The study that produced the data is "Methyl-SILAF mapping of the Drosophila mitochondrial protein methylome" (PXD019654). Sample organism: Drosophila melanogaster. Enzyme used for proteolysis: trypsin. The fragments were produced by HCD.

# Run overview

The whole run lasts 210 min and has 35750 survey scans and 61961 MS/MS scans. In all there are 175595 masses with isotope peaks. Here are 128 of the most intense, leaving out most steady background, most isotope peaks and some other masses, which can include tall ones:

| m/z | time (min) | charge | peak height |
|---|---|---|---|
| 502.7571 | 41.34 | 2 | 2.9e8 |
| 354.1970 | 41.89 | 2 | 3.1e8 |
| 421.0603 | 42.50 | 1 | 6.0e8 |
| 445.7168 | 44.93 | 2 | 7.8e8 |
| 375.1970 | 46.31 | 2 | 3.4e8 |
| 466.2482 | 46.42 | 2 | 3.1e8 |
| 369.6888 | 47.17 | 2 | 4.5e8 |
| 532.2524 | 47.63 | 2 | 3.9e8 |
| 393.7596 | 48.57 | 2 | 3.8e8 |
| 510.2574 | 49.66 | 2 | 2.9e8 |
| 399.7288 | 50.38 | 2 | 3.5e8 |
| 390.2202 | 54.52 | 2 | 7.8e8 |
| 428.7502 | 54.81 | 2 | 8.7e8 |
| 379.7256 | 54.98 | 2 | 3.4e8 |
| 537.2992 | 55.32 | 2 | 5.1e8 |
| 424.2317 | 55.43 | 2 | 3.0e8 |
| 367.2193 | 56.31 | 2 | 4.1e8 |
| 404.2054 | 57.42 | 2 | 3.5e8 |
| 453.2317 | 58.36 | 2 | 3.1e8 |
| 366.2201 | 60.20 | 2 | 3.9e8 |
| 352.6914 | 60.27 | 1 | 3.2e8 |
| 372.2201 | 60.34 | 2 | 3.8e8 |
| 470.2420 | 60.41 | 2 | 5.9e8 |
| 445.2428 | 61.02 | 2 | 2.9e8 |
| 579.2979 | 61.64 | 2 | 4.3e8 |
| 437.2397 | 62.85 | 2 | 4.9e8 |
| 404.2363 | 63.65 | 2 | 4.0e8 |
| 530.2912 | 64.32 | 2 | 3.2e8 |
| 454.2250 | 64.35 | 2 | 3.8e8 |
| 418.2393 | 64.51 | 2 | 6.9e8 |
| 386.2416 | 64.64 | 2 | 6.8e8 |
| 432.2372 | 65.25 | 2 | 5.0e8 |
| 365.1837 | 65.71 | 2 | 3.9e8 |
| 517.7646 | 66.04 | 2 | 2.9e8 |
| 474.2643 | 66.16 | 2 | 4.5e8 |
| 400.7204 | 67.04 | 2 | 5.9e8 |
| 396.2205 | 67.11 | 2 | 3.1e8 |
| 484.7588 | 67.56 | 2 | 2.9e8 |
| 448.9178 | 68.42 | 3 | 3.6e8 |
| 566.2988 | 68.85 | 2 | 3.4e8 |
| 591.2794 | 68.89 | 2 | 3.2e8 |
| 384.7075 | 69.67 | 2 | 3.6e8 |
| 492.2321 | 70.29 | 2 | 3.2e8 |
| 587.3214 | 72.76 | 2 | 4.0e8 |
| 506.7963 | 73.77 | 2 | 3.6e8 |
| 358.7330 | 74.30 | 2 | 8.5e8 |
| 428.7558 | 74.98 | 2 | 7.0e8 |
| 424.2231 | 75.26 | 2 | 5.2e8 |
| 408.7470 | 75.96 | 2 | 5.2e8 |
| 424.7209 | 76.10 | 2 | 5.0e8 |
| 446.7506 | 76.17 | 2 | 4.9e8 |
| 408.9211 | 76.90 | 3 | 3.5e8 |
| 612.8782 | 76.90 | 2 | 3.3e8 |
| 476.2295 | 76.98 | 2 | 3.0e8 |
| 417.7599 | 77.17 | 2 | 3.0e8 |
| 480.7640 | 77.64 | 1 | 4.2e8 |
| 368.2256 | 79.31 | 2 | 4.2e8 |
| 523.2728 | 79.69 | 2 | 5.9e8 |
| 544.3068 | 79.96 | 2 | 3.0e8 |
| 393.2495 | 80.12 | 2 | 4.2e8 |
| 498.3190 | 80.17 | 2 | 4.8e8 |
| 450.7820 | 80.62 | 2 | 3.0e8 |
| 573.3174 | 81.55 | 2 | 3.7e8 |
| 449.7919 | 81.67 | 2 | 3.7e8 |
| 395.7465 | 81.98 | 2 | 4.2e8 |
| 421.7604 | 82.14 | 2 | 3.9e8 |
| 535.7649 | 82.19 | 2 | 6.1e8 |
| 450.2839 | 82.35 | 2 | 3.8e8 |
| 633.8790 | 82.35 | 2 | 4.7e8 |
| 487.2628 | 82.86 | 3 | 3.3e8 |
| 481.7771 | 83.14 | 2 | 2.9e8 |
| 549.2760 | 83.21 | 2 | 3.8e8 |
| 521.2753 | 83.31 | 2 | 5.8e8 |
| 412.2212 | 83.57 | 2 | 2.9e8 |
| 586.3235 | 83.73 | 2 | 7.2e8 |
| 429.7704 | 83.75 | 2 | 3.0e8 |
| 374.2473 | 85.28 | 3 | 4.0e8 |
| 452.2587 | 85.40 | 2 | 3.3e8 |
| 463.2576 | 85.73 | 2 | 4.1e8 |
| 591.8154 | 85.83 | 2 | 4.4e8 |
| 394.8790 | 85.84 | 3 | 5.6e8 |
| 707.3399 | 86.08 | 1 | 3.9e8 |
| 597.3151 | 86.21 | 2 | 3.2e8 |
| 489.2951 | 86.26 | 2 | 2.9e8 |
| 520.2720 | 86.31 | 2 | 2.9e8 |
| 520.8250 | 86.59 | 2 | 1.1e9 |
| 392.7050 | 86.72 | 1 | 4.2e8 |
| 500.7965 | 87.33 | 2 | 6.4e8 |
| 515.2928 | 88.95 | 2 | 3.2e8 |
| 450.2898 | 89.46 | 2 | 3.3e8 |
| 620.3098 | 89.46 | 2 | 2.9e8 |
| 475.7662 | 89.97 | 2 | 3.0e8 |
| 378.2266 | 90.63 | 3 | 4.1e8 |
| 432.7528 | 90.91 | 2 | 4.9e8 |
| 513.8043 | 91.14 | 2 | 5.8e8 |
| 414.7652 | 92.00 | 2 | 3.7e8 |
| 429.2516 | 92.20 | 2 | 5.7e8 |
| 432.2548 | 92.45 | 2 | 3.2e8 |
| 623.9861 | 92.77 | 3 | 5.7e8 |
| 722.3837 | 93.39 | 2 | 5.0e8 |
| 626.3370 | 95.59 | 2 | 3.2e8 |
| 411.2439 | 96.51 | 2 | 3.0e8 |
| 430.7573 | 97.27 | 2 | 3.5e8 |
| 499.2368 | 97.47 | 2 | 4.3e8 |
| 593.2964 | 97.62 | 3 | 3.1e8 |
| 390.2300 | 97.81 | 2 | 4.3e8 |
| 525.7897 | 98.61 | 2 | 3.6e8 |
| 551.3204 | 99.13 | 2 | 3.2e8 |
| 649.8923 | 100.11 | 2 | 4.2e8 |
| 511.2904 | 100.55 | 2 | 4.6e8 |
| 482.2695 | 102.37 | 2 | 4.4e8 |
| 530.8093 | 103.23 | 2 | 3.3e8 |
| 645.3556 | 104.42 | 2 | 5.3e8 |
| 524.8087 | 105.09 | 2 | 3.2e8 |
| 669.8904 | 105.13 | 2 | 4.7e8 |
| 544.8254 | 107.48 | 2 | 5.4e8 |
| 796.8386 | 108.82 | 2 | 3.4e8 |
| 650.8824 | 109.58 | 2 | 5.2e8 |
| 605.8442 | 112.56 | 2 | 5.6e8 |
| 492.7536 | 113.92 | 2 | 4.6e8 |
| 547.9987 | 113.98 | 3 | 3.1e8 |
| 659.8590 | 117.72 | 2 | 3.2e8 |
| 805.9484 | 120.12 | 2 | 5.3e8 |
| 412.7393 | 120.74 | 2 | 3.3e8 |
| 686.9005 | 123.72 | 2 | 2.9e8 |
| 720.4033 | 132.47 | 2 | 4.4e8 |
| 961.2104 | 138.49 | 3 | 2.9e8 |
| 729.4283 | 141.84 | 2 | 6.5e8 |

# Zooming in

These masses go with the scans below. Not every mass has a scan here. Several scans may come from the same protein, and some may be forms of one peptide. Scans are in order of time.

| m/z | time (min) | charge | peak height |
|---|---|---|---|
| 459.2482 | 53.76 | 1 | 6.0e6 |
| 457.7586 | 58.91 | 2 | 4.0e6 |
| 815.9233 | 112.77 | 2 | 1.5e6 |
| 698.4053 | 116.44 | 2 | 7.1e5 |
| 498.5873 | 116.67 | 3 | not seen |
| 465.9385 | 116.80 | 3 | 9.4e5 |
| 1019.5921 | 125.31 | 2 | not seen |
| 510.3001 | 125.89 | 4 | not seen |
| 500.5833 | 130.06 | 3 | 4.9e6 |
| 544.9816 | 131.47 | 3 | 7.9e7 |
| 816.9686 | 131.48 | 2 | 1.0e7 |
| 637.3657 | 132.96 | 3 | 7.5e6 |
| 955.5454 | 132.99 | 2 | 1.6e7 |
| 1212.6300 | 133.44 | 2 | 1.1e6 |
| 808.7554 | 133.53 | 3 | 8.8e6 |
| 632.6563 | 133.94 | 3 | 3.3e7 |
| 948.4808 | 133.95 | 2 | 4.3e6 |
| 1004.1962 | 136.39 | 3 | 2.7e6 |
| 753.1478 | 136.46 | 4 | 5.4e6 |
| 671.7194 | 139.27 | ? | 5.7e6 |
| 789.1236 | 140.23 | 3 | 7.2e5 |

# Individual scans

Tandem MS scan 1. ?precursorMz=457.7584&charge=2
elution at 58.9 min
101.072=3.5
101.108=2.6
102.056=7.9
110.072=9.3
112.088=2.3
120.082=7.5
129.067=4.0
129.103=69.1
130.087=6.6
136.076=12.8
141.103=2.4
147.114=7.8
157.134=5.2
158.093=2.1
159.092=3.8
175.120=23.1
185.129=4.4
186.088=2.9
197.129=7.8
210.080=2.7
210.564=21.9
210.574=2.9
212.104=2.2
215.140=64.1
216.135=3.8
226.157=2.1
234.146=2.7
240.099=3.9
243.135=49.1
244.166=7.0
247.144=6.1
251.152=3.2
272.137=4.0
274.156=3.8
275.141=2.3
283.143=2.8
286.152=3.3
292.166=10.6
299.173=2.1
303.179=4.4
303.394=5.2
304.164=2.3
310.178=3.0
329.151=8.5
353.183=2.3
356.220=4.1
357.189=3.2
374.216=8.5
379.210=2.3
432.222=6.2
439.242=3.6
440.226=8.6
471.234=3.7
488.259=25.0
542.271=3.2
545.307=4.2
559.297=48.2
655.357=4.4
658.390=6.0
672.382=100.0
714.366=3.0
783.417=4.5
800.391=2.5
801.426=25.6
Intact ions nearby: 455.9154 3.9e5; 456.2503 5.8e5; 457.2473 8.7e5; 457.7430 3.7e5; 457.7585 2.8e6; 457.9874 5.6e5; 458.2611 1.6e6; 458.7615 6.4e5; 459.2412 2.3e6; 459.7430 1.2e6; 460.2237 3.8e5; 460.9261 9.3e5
Annotation: 101.072 [imm. Q] | 102.056 [imm. E] | 112.088 [imm. R-NH3] | 157.134 [internal-LA-CO] | 158.093 [y1-NH3] | 175.120 [y1] | 185.129 [internal-LA] | 186.088 [internal-AN] | 215.140 [a2] | 243.135 [b2] | 286.152 [y2-NH3] | 299.173 [internal-LAN] | 303.179 [y2] | 356.220 [b3] | 357.189 [y3-NH3] | 374.216 [y3] | 471.234 [y4-NH3] | 488.259 [y4] | 542.271 [y5-NH3] | 559.297 [y5] | 655.357 [y6-NH3] | 672.382 [y6] | 783.417 [y7-H2O] | 801.426 [y7]
Proposed sequence: LELANAQR (confident)
Protein: Heat shock protein 60A (Hsp60A, O02649) (or a close relative)

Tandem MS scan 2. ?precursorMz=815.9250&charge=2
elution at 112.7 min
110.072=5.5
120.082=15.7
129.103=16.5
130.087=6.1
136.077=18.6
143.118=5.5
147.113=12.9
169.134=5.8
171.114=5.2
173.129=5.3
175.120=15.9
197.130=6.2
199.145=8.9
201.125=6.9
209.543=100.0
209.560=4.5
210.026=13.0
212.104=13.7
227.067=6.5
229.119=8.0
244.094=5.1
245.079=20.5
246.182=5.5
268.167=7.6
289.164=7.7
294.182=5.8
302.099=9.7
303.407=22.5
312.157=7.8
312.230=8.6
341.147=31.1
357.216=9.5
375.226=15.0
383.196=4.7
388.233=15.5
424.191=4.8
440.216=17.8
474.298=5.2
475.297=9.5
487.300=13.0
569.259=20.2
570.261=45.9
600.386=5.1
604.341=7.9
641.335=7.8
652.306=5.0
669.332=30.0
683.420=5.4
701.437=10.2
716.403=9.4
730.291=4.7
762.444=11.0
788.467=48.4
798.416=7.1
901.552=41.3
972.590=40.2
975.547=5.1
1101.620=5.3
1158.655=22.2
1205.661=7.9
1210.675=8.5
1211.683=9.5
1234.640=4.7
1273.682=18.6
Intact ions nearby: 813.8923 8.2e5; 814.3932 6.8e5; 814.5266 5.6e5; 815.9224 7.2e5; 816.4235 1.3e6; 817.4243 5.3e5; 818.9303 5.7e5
Annotation: 175.120 [y1] | 227.067 [b2-H2O] | 245.079 [b2] | 289.164 [y2] | 302.099 [internal-DGE] | 312.230 [internal-LVV] | 388.233 [y3] | 487.300 [y4] | 600.386 [y5] | 683.420 [y6-H2O] | 701.437 [y6] | 730.291 [b7] | 788.467 [y7] | 901.552 [y8] | 972.590 [y9] | 1158.655 [y11] | 1273.682 [y12]
Proposed sequence: EDIDGEALSTLVVNR (confident)
Protein: Heat shock protein 60A (Hsp60A, O02649)

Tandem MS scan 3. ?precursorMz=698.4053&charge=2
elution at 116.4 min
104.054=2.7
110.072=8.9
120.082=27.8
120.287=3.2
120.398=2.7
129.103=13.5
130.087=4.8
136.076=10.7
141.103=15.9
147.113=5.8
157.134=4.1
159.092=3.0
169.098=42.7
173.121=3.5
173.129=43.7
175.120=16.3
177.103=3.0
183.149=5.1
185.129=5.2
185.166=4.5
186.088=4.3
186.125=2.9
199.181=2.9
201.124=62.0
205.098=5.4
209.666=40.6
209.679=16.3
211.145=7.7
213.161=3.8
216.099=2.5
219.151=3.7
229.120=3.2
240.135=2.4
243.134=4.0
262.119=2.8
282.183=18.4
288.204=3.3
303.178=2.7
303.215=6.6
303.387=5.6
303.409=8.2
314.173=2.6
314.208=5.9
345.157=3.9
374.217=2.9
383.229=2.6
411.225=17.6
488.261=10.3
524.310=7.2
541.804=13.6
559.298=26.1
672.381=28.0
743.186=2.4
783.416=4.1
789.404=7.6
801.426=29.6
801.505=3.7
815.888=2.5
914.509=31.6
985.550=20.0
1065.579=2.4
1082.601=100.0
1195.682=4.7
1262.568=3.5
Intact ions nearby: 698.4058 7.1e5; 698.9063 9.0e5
Compared with scan 1, this peptide measures about 481.29 Da heavier. The peaks in common include that scan's y1, y2, y3, y4, y5, y6 and y7.
Annotation: 141.103 [internal-PA-CO] | 157.134 [internal-AL-CO] | 169.098 [internal-PA] | 173.129 [a2] | 175.120 [y1] | 183.149 [internal-IP-CO] | 185.129 [internal-AL] | 186.088 [internal-AN] | 201.124 [b2] | 211.145 [internal-IP] | 243.134 [internal-LE] | 282.183 [internal-IPA] | 303.178 [y2] | 314.173 [internal-ALE] | 314.208 [b3] | 374.217 [y3] | 411.225 [internal-PALE] | 488.261 [y4] | 524.310 [internal-PALEL] | 541.804 [y10 2+] | 559.298 [y5] | 672.381 [y6] | 783.416 [y7-H2O] | 801.426 [y7] | 914.509 [y8] | 985.550 [y9] | 1065.579 [y10-NH3] | 1082.601 [y10] | 1195.682 [y11]
Proposed sequence: SIIPALELANAQR (confident)
Protein: Heat shock protein 60A (Hsp60A, O02649)

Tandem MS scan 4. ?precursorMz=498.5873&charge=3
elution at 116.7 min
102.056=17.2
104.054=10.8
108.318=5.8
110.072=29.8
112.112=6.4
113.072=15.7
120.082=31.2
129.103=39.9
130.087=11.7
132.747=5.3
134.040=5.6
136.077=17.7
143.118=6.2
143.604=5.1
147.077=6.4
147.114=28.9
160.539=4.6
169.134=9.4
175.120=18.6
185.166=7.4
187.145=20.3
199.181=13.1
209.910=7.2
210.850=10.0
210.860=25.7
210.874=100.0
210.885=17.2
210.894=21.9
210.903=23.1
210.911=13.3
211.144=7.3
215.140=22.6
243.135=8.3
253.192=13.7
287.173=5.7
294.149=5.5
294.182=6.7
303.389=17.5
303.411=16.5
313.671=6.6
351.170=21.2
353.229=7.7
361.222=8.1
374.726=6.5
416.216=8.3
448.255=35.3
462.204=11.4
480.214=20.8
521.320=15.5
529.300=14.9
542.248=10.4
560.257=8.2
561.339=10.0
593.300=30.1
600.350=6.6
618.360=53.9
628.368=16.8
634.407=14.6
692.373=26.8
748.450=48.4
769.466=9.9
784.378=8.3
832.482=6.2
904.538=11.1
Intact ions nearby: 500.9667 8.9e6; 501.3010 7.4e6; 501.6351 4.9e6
Annotation: 102.056 [imm. E] | 104.054 [imm. M] | 129.103 [y1-H2O] | 130.087 [y1-NH3] | 147.114 [y1] | 187.145 [a2] | 215.140 [b2] | 287.173 [y3-CH4SO] | 294.149 [y2] | 351.170 [y3] | 416.216 [y4-CH4SO] | 462.204 [y4-H2O] | 480.214 [y4] | 529.300 [y5-CH4SO] | 542.248 [b5-H2O] | 560.257 [b5] | 593.300 [y5] | 628.368 [y6-CH4SO] | 692.373 [y6] | 784.378 [b7-H2O]
Proposed sequence: TLTDELEVIEGM(ox)K (confident)
Protein: Heat shock protein 60A (Hsp60A, O02649)

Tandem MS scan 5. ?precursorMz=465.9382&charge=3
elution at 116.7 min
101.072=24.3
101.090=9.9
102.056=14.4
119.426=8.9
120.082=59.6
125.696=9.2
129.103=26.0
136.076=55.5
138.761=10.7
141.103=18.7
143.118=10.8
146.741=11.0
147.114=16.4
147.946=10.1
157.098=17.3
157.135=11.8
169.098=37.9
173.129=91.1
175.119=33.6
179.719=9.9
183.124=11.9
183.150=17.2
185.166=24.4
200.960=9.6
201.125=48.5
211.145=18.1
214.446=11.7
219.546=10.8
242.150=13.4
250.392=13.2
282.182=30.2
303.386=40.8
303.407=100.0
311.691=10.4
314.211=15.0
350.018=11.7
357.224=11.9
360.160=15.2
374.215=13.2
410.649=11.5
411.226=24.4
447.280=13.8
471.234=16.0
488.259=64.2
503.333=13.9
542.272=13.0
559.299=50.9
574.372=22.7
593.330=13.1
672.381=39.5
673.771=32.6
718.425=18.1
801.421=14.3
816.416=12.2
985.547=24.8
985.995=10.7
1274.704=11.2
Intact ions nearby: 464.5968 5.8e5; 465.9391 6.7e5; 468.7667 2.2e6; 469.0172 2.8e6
The same neutral mass as scan 3, at another charge and at about the same time. Recurring here: scan 3's b3, y1, y3, y4, y5, y6, y7 and y9.
Annotation: 101.072 [imm. Q] | 102.056 [imm. E] | 173.129 [a2] | 175.119 [y1] | 201.125 [b2] | 282.182 [internal-IPA] | 314.211 [b3] | 374.215 [y3] | 411.226 [internal-PALE] | 471.234 [y4-NH3] | 488.259 [y4] | 542.272 [y5-NH3] | 559.299 [y5] | 672.381 [y6] | 801.421 [y7] | 985.547 [y9]
Proposed sequence: SIIPALELANAQR (confident)
Protein: Heat shock protein 60A (Hsp60A, O02649)

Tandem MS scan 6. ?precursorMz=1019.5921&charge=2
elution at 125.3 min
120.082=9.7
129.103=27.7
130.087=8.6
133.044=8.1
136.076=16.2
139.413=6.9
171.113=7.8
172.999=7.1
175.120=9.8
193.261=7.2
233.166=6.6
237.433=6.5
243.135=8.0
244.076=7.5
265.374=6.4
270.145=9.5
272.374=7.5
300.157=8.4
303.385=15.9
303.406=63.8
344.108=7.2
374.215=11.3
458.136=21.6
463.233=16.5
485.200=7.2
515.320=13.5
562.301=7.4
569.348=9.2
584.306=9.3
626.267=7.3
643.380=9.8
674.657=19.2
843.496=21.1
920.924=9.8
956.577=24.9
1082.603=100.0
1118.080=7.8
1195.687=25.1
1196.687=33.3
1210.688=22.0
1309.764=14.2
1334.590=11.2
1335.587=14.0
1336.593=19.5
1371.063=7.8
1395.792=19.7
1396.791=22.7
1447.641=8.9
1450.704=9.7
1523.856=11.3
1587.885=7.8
Relative to scan 3, the neutral mass is about 642.37 Da heavier. The peaks in common include that scan's y1, y3, y10 and y11. Shifted by that mass: scan 3's b2 to 843.496 (b8 here), b3 to 956.577 (b9 here).
Annotation: 175.120 [y1] | 374.215 [y3] | 515.320 [b5] | 643.380 [b6] | 843.496 [b8] | 956.577 [b9] | 1082.603 [y10] | 1195.687 [y11] | 1196.687 [y11 isotope] | 1395.792 [y13] | 1396.791 [y13 isotope] | 1523.856 [y14]
Proposed sequence: KISSVQSIIPALELANAQR (fairly confident)
Protein: Heat shock protein 60A (Hsp60A, O02649)

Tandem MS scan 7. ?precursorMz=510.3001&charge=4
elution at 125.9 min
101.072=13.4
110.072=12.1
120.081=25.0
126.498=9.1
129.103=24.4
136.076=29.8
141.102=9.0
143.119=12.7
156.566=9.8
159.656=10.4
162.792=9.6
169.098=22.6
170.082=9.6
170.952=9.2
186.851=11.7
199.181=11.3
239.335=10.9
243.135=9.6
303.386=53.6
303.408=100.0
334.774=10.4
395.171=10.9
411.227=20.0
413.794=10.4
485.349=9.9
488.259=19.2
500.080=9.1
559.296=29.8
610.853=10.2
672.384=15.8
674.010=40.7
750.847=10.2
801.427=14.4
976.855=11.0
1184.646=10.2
Compared with scan 3, the neutral mass is about 642.38 Da heavier. Shared peaks include that scan's y4, y5, y6 and y7.
Annotation: 101.072 [imm. Q] | 488.259 [y4] | 559.296 [y5] | 672.384 [y6] | 801.427 [y7]
Proposed sequence: KISSVQSIIPALELANAQR (tentative)
Protein: Heat shock protein 60A (Hsp60A, O02649), if the peptide is right

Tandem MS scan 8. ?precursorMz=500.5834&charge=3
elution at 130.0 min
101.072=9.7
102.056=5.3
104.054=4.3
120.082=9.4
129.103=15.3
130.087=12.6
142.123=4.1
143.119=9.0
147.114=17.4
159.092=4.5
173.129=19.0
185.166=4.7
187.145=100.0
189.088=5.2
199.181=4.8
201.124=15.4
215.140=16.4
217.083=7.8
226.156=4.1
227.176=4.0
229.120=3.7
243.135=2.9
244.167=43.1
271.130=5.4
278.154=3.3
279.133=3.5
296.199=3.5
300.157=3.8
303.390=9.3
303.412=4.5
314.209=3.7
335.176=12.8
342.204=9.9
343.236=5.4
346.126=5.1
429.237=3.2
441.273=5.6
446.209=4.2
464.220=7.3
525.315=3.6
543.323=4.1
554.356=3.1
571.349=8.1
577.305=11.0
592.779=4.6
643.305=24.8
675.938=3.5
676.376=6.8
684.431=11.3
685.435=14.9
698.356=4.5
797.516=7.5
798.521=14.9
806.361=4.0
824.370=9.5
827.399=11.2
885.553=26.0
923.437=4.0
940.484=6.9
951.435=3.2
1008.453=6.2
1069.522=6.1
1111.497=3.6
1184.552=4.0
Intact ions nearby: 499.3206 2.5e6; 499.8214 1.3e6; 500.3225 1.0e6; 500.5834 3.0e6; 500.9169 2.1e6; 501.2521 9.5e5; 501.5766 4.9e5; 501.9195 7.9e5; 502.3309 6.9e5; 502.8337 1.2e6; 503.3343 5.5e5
Annotation: no ion series assigned
Proposed sequence: not identified

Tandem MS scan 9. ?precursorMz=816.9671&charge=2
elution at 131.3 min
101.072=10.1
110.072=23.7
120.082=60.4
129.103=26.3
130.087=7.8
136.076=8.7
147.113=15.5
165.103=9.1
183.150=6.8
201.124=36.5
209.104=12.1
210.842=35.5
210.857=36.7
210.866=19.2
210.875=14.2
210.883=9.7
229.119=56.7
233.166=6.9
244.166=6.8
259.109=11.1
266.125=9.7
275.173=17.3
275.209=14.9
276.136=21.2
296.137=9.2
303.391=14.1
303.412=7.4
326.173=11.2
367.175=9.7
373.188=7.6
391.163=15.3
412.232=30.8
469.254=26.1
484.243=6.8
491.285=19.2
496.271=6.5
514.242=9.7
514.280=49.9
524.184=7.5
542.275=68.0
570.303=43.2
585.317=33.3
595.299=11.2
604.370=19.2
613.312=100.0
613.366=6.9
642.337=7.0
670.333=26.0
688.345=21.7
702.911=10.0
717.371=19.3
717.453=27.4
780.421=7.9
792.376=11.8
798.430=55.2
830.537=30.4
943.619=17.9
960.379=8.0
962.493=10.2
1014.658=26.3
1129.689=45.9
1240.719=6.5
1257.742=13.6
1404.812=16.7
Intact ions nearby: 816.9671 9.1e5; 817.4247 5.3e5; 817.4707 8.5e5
Annotation: 101.072 [imm. Q] | 120.082 [imm. F] | 129.103 [y1-H2O] | 130.087 [y1-NH3] | 147.113 [y1] | 201.124 [a2] | 229.119 [b2] | 275.209 [y2] | 391.163 [internal-FQD] | 491.285 [y4] | 604.370 [y5] | 702.911 [y12 2+] | 717.453 [y6] | 830.537 [y7] | 943.619 [y8] | 1014.658 [y9] | 1129.689 [y10] | 1240.719 [y11-NH3] | 1257.742 [y11] | 1404.812 [y12]
Proposed sequence: VEFQDALLLLSEKK (confident)
Protein: Heat shock protein 60A (Hsp60A, O02649)

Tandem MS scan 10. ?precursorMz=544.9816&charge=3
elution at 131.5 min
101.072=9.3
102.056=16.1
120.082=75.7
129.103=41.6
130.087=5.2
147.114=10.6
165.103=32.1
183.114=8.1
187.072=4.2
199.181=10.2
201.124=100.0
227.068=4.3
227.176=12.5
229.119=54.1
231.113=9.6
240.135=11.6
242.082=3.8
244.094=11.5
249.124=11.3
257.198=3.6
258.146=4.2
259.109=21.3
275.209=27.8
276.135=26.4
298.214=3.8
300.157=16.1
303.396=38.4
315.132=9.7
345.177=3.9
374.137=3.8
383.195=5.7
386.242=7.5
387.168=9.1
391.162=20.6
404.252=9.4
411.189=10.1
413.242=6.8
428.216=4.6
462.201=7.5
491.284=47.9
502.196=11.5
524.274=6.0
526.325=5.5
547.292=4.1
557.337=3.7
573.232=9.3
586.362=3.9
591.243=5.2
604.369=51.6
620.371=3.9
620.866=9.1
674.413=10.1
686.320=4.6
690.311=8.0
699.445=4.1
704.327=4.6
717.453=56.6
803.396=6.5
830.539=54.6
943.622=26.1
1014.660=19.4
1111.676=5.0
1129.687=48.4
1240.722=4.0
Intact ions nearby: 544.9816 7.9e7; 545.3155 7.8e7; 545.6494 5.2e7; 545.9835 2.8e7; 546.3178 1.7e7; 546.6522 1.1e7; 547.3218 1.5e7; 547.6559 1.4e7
The same neutral mass as scan 9, at another charge and at about the same time. Shared peaks include scan 9's y2, y4, y5, y6, y7, y8, y9 and y10.
Annotation: 101.072 [imm. Q] | 102.056 [imm. E] | 120.082 [imm. F] | 129.103 [y1-H2O] | 130.087 [y1-NH3] | 147.114 [y1] | 187.072 [internal-DA] | 199.181 [internal-LL-CO] | 201.124 [a2] | 227.176 [internal-LL] | 229.119 [b2] | 240.135 [internal-EK-H2O] | 244.094 [internal-QD] | 257.198 [y2-H2O] | 258.146 [internal-EK] | 275.209 [y2] | 276.135 [internal-FQ] | 298.214 [internal-ALL] | 300.157 [internal-DAL] | 315.132 [internal-QDA] | 345.177 [internal-SEK] | 386.242 [y3-H2O] | 391.162 [internal-FQD] | 404.252 [y3] | 413.242 [internal-DALL] | 428.216 [internal-QDAL] | 462.201 [internal-FQDA] | 491.284 [y4] | 586.362 [y5-H2O] | 604.369 [y5] | 620.371 [y11-H2O 2+] | 620.866 [y11-NH3 2+] | 690.311 [b6] | 699.445 [y6-H2O] | 717.453 [y6] | 803.396 [b7] | 830.539 [y7] | 943.622 [y8] | 1014.660 [y9] | 1111.676 [y10-H2O] | 1129.687 [y10] | 1240.722 [y11-NH3]
Proposed sequence: VEFQDALLLLSEKK (confident)
Protein: Heat shock protein 60A (Hsp60A, O02649)

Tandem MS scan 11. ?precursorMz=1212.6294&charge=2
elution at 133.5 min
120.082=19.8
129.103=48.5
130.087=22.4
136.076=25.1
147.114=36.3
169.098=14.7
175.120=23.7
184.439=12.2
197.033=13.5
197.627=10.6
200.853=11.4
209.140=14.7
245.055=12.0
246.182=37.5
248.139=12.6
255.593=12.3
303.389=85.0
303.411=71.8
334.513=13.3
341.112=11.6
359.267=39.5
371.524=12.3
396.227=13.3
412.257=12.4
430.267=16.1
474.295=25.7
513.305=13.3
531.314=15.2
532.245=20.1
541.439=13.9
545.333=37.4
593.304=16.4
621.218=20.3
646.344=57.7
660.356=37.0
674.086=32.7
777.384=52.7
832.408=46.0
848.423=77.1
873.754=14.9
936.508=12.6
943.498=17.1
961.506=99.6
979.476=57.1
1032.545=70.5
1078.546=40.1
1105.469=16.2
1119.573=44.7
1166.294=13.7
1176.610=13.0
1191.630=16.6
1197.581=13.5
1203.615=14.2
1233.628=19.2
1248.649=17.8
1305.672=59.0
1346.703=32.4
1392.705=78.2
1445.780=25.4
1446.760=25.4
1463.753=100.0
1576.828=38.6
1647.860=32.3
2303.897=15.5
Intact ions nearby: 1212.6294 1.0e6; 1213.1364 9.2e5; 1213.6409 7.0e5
Annotation: 120.082 [imm. F] | 129.103 [y1-H2O] | 130.087 [y1-NH3] | 147.114 [y1] | 246.182 [y2] | 359.267 [y3] | 412.257 [b4-H2O] | 430.267 [b4] | 474.295 [y4] | 513.305 [b5-H2O] | 531.314 [b5] | 545.333 [y5] | 646.344 [b6] | 660.356 [y6] | 777.384 [b7] | 832.408 [y8] | 848.423 [b8] | 943.498 [b9-H2O] | 961.506 [b9] | 979.476 [y9] | 1032.545 [b10] | 1078.546 [y10] | 1119.573 [b11] | 1191.630 [y11] | 1203.615 [precursor-H2O 2+] | 1233.628 [b13] | 1248.649 [y12] | 1305.672 [y13] | 1346.703 [b14] | 1392.705 [y14] | 1445.780 [b15] | 1463.753 [y15] | 1576.828 [y16] | 1647.860 [y17]
Proposed sequence: KSTLTDMAIASGGIVFGDDADLVK (confident)
Protein: Heat shock protein 60A (Hsp60A, O02649)

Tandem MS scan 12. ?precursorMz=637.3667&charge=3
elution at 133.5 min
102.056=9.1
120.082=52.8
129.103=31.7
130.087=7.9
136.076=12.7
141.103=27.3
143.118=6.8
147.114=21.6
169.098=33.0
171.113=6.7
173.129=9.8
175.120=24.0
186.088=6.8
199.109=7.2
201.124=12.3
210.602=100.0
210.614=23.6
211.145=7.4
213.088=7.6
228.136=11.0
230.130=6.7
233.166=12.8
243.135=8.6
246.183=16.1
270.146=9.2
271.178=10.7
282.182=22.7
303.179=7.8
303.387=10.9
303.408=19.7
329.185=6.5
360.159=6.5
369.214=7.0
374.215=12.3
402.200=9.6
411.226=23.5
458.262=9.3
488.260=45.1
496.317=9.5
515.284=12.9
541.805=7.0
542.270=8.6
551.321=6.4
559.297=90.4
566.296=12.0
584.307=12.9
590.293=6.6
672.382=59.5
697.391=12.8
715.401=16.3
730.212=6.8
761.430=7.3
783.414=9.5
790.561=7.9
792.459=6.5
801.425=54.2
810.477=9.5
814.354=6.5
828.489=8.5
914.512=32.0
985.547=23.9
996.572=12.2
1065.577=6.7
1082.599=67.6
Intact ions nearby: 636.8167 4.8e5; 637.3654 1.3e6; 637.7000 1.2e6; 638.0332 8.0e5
Compared with scan 6, this peptide measures about 128.09 Da lighter. Shared peaks include that scan's y1, y3 and y10. Shifted by that mass: that scan's b6 to 515.284 (b5 here), b8 to 715.401 (b7 here), b9 to 828.489 (b8 here).
Annotation: 102.056 [imm. E] | 141.103 [internal-PA-CO] | 169.098 [internal-PA] | 173.129 [a2] | 175.120 [y1] | 186.088 [internal-AN] | 201.124 [b2] | 211.145 [internal-IP] | 228.136 [internal-VQ] | 243.135 [internal-LE] | 270.146 [b3-H2O] | 282.182 [internal-IPA] | 303.179 [y2] | 329.185 [internal-QSI] | 369.214 [b4-H2O] | 374.215 [y3] | 402.200 [internal-SSVQ] | 411.226 [internal-PALE] | 488.260 [y4] | 515.284 [b5] | 541.805 [y10 2+] | 542.270 [y5-NH3] | 559.297 [y5] | 584.307 [b6-H2O] | 672.382 [y6] | 697.391 [b7-H2O] | 715.401 [b7] | 783.414 [y7-H2O] | 801.425 [y7] | 810.477 [b8-H2O] | 828.489 [b8] | 914.512 [y8] | 985.547 [y9] | 996.572 [b10] | 1065.577 [y10-NH3] | 1082.599 [y10]
Proposed sequence: ISSVQSIIPALELANAQR (confident)
Protein: Heat shock protein 60A (Hsp60A, O02649)

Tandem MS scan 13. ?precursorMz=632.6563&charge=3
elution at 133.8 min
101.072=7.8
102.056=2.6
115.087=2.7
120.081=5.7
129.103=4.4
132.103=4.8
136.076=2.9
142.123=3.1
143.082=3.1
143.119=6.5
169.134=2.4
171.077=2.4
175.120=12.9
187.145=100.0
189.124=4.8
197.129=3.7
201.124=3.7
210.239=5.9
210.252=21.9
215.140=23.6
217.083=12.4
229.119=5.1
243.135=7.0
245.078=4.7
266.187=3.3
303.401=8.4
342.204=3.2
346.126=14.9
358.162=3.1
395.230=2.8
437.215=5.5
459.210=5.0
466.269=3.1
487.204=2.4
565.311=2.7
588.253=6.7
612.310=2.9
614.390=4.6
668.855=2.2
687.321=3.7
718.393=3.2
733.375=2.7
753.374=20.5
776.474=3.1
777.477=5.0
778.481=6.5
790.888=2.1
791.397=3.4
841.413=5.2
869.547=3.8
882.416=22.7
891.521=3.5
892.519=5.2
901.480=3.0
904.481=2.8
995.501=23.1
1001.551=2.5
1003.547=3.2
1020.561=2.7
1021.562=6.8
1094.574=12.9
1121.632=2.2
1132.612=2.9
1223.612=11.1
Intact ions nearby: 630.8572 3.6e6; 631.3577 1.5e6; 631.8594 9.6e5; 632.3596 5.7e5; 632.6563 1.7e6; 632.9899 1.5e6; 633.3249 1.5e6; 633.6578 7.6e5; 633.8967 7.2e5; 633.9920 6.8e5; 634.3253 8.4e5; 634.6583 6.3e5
Against scan 4, this peptide measures about 402.21 Da heavier. Shared peaks include that scan's b2. Shifted by that mass: that scan's y3 to 753.374 (y6 here), y4 to 882.416 (y7 here), y5 to 995.501 (y8 here), y6 to 1094.574 (y9 here).
Annotation: 102.056 [imm. E] | 120.081 [imm. F] | 175.120 [y1] | 187.145 [a2] | 197.129 [b2-H2O] | 201.124 [internal-EV-CO] | 215.140 [b2] | 217.083 [internal-TD] | 229.119 [internal-EV] | 243.135 [internal-EL] | 245.078 [internal-DE] | 342.204 [internal-LEV] | 346.126 [internal-TDE] | 358.162 [internal-DEL] | 437.215 [y3] | 459.210 [internal-LTDE] | 487.204 [internal-DELE] | 565.311 [y4] | 612.310 [y10 2+] | 668.855 [y11 2+] | 733.375 [y12 2+] | 753.374 [y6] | 790.888 [y13 2+] | 791.397 [y13 2+ isotope] | 841.413 [y14 2+] | 882.416 [y7] | 995.501 [y8] | 1094.574 [y9] | 1223.612 [y10]
Proposed sequence: TLTDELEVIEGMKFDR (confident)
Protein: Heat shock protein 60A (Hsp60A, O02649)

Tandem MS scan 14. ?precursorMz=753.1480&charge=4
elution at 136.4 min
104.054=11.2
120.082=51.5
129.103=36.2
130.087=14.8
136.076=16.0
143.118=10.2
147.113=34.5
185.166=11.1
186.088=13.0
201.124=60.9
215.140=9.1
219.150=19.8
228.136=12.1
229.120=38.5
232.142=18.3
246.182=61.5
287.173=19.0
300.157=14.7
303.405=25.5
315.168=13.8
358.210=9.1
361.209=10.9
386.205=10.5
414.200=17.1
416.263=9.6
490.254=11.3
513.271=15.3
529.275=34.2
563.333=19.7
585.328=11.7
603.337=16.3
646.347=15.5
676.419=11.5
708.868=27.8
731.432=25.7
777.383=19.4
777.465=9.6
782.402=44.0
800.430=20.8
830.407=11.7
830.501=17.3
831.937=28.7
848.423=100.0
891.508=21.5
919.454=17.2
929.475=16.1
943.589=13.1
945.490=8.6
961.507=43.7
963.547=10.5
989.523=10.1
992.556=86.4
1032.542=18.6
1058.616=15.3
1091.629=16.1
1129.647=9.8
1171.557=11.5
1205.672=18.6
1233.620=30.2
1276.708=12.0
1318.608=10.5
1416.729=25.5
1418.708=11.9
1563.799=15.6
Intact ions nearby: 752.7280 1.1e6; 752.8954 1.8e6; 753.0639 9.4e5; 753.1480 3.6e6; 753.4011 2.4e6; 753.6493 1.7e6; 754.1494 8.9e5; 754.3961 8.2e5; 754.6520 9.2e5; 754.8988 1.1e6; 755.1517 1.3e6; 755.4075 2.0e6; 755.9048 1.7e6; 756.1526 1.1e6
Annotation: 104.054 [imm. M] | 120.082 [imm. F] | 129.103 [y1-H2O] | 130.087 [y1-NH3] | 147.113 [y1] | 201.124 [internal-DL-CO] | 215.140 [internal-TL] | 228.136 [internal-GGI] | 229.120 [internal-DL] | 246.182 [y2] | 300.157 [b3-NH3] | 315.168 [internal-SGGI] | 361.209 [y3] | 490.254 [y4] | 585.328 [y5-H2O] | 603.337 [y5] | 646.347 [b6] | 708.868 [y13 2+] | 731.432 [y6] | 777.383 [b7] | 782.402 [y14 2+] | 830.407 [b8-H2O] | 830.501 [y7] | 831.937 [y15 2+] | 848.423 [b8] | 943.589 [y8] | 961.507 [b9] | 1032.542 [b10] | 1058.616 [y9] | 1129.647 [y10] | 1233.620 [b13] | 1416.729 [y13] | 1563.799 [y14]
Proposed sequence: KSTLTDMAIASGGIVFGDDADLVKLEDVK picked at isotope +1 (confident)
Protein: Heat shock protein 60A (Hsp60A, O02649)

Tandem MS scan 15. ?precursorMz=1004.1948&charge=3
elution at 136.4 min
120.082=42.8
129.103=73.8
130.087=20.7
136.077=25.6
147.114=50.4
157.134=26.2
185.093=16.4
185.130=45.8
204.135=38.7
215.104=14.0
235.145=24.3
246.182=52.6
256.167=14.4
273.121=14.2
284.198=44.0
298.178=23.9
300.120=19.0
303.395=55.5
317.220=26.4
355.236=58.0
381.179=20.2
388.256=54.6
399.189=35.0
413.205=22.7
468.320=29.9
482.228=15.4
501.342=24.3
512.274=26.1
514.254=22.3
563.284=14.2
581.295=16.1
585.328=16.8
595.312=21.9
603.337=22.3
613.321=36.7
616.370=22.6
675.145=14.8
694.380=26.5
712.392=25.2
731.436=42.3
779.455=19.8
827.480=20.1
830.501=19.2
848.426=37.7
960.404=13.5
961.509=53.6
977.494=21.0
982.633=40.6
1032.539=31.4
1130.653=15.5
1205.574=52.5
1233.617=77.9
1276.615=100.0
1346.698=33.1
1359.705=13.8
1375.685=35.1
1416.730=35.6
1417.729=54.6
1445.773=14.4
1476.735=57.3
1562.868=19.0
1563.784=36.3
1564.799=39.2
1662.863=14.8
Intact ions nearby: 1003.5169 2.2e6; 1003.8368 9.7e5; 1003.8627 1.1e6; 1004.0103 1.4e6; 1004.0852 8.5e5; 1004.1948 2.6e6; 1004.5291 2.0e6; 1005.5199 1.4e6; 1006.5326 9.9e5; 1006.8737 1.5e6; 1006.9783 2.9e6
Annotation: 120.082 [imm. F] | 129.103 [y1-H2O] | 130.087 [y1-NH3] | 147.114 [y1] | 246.182 [y2] | 256.167 [internal-AIA] | 273.121 [internal-ASGG] | 585.328 [y5-H2O] | 603.337 [y5] | 731.436 [y6] | 830.501 [y7] | 848.426 [b8] | 961.509 [b9] | 1032.539 [b10] | 1233.617 [b13] | 1346.698 [b14] | 1359.705 [y12] | 1416.730 [y13] | 1417.729 [y13 isotope] | 1445.773 [b15] | 1563.784 [y14] | 1564.799 [y14 isotope] | 1662.863 [y15]
Proposed sequence: KSTLTDMAIASGGIVFGDDADLVKLEDVK picked at isotope +2 (fairly confident)
Protein: Heat shock protein 60A (Hsp60A, O02649)

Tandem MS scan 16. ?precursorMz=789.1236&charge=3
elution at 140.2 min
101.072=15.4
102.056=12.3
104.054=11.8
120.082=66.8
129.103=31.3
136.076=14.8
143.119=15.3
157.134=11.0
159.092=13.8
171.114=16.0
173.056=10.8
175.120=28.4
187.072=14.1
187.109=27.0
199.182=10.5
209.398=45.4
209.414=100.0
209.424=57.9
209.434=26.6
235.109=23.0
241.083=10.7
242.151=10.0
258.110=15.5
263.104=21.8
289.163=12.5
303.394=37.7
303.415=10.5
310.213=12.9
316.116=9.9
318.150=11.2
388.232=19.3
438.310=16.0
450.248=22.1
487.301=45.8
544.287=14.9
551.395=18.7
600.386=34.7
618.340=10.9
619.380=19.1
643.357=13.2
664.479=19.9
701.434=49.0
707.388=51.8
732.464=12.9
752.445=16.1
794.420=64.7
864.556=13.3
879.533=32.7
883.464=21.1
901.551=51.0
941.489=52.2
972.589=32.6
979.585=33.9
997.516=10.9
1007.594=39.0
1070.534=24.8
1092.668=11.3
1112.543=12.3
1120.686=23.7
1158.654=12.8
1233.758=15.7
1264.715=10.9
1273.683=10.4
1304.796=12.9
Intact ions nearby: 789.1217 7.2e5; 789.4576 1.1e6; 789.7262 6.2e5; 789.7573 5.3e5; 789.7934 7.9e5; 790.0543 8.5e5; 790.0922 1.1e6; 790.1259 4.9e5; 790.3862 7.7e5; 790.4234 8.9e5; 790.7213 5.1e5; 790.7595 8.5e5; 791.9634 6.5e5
Compared with scan 2, the neutral mass is about 734.51 Da heavier. The peaks in common include that scan's y3, y4, y5, y6, y8, y9, y11 and y12. Moved by the same mass: scan 2's b2 to 979.585 (b9 here).
Annotation: 102.056 [imm. E] | 175.120 [y1] | 258.110 [internal-GEA] | 289.163 [y2] | 310.213 [internal-PLV] | 316.116 [internal-AED] | 388.232 [y3] | 438.310 [b4] | 487.301 [y4] | 551.395 [b5] | 600.386 [y5] | 664.479 [b6] | 701.434 [y6] | 864.556 [b8] | 901.551 [y8] | 972.589 [y9] | 979.585 [b9] | 1092.668 [b10] | 1158.654 [y11] | 1264.715 [b12] | 1273.683 [y12]
Proposed sequence: KPLVIIAEDIDGEALSTLVVNR (confident)
Protein: Heat shock protein 60A (Hsp60A, O02649)
Another precursor seems to contribute: VAMQDATAQM(ox)ALLQFISSGLKK (3+, m/z 789.76): 171.114 [b2] | 619.380 [y6] | 732.464 [y7] | 879.533 [y8] | 1007.594 [y9] | 1120.686 [y10] | 1233.758 [y11] | 1304.796 [y12]

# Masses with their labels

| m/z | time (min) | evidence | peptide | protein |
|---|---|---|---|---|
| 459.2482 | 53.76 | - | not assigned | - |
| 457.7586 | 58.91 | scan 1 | LELANAQR | Hsp60A (or a close relative) |
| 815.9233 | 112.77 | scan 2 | EDIDGEALSTLVVNR | Hsp60A |
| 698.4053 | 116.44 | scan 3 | SIIPALELANAQR | Hsp60A |
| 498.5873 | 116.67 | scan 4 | TLTDELEVIEGM(ox)K | Hsp60A |
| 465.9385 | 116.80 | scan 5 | SIIPALELANAQR | Hsp60A |
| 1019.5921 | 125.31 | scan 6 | KISSVQSIIPALELANAQR | Hsp60A |
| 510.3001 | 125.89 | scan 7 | KISSVQSIIPALELANAQR (uncertain) | Hsp60A, if the peptide is right |
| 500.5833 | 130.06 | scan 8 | not assigned | - |
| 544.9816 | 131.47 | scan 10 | VEFQDALLLLSEKK | Hsp60A |
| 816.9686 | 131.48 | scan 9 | VEFQDALLLLSEKK | Hsp60A |
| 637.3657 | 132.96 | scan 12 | ISSVQSIIPALELANAQR | Hsp60A |
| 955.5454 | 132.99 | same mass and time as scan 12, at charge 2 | ISSVQSIIPALELANAQR | Hsp60A |
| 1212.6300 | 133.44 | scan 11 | KSTLTDMAIASGGIVFGDDADLVK | Hsp60A |
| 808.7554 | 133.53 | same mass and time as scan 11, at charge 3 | KSTLTDMAIASGGIVFGDDADLVK | Hsp60A |
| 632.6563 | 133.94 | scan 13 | TLTDELEVIEGMKFDR | Hsp60A |
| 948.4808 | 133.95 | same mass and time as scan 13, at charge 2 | TLTDELEVIEGMKFDR | Hsp60A |
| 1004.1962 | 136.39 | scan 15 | KSTLTDMAIASGGIVFGDDADLVKLEDVK picked at isotope +2 | Hsp60A |
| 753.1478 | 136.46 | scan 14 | KSTLTDMAIASGGIVFGDDADLVKLEDVK picked at isotope +1 | Hsp60A |
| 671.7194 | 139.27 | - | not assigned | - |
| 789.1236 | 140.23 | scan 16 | KPLVIIAEDIDGEALSTLVVNR | Hsp60A |

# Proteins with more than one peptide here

- Scans 1, 2, 3, 4, 5, 6, 9, 10, 11, 12, 13, 14, 15 and 16: 11 peptides of Heat shock protein 60A (Hsp60A, O02649). These scans cover residues 202-217, 233-286 and 306-334 of its 573 residues. 1 of the peptides could also come from a close relative. Scan 7 may belong here too.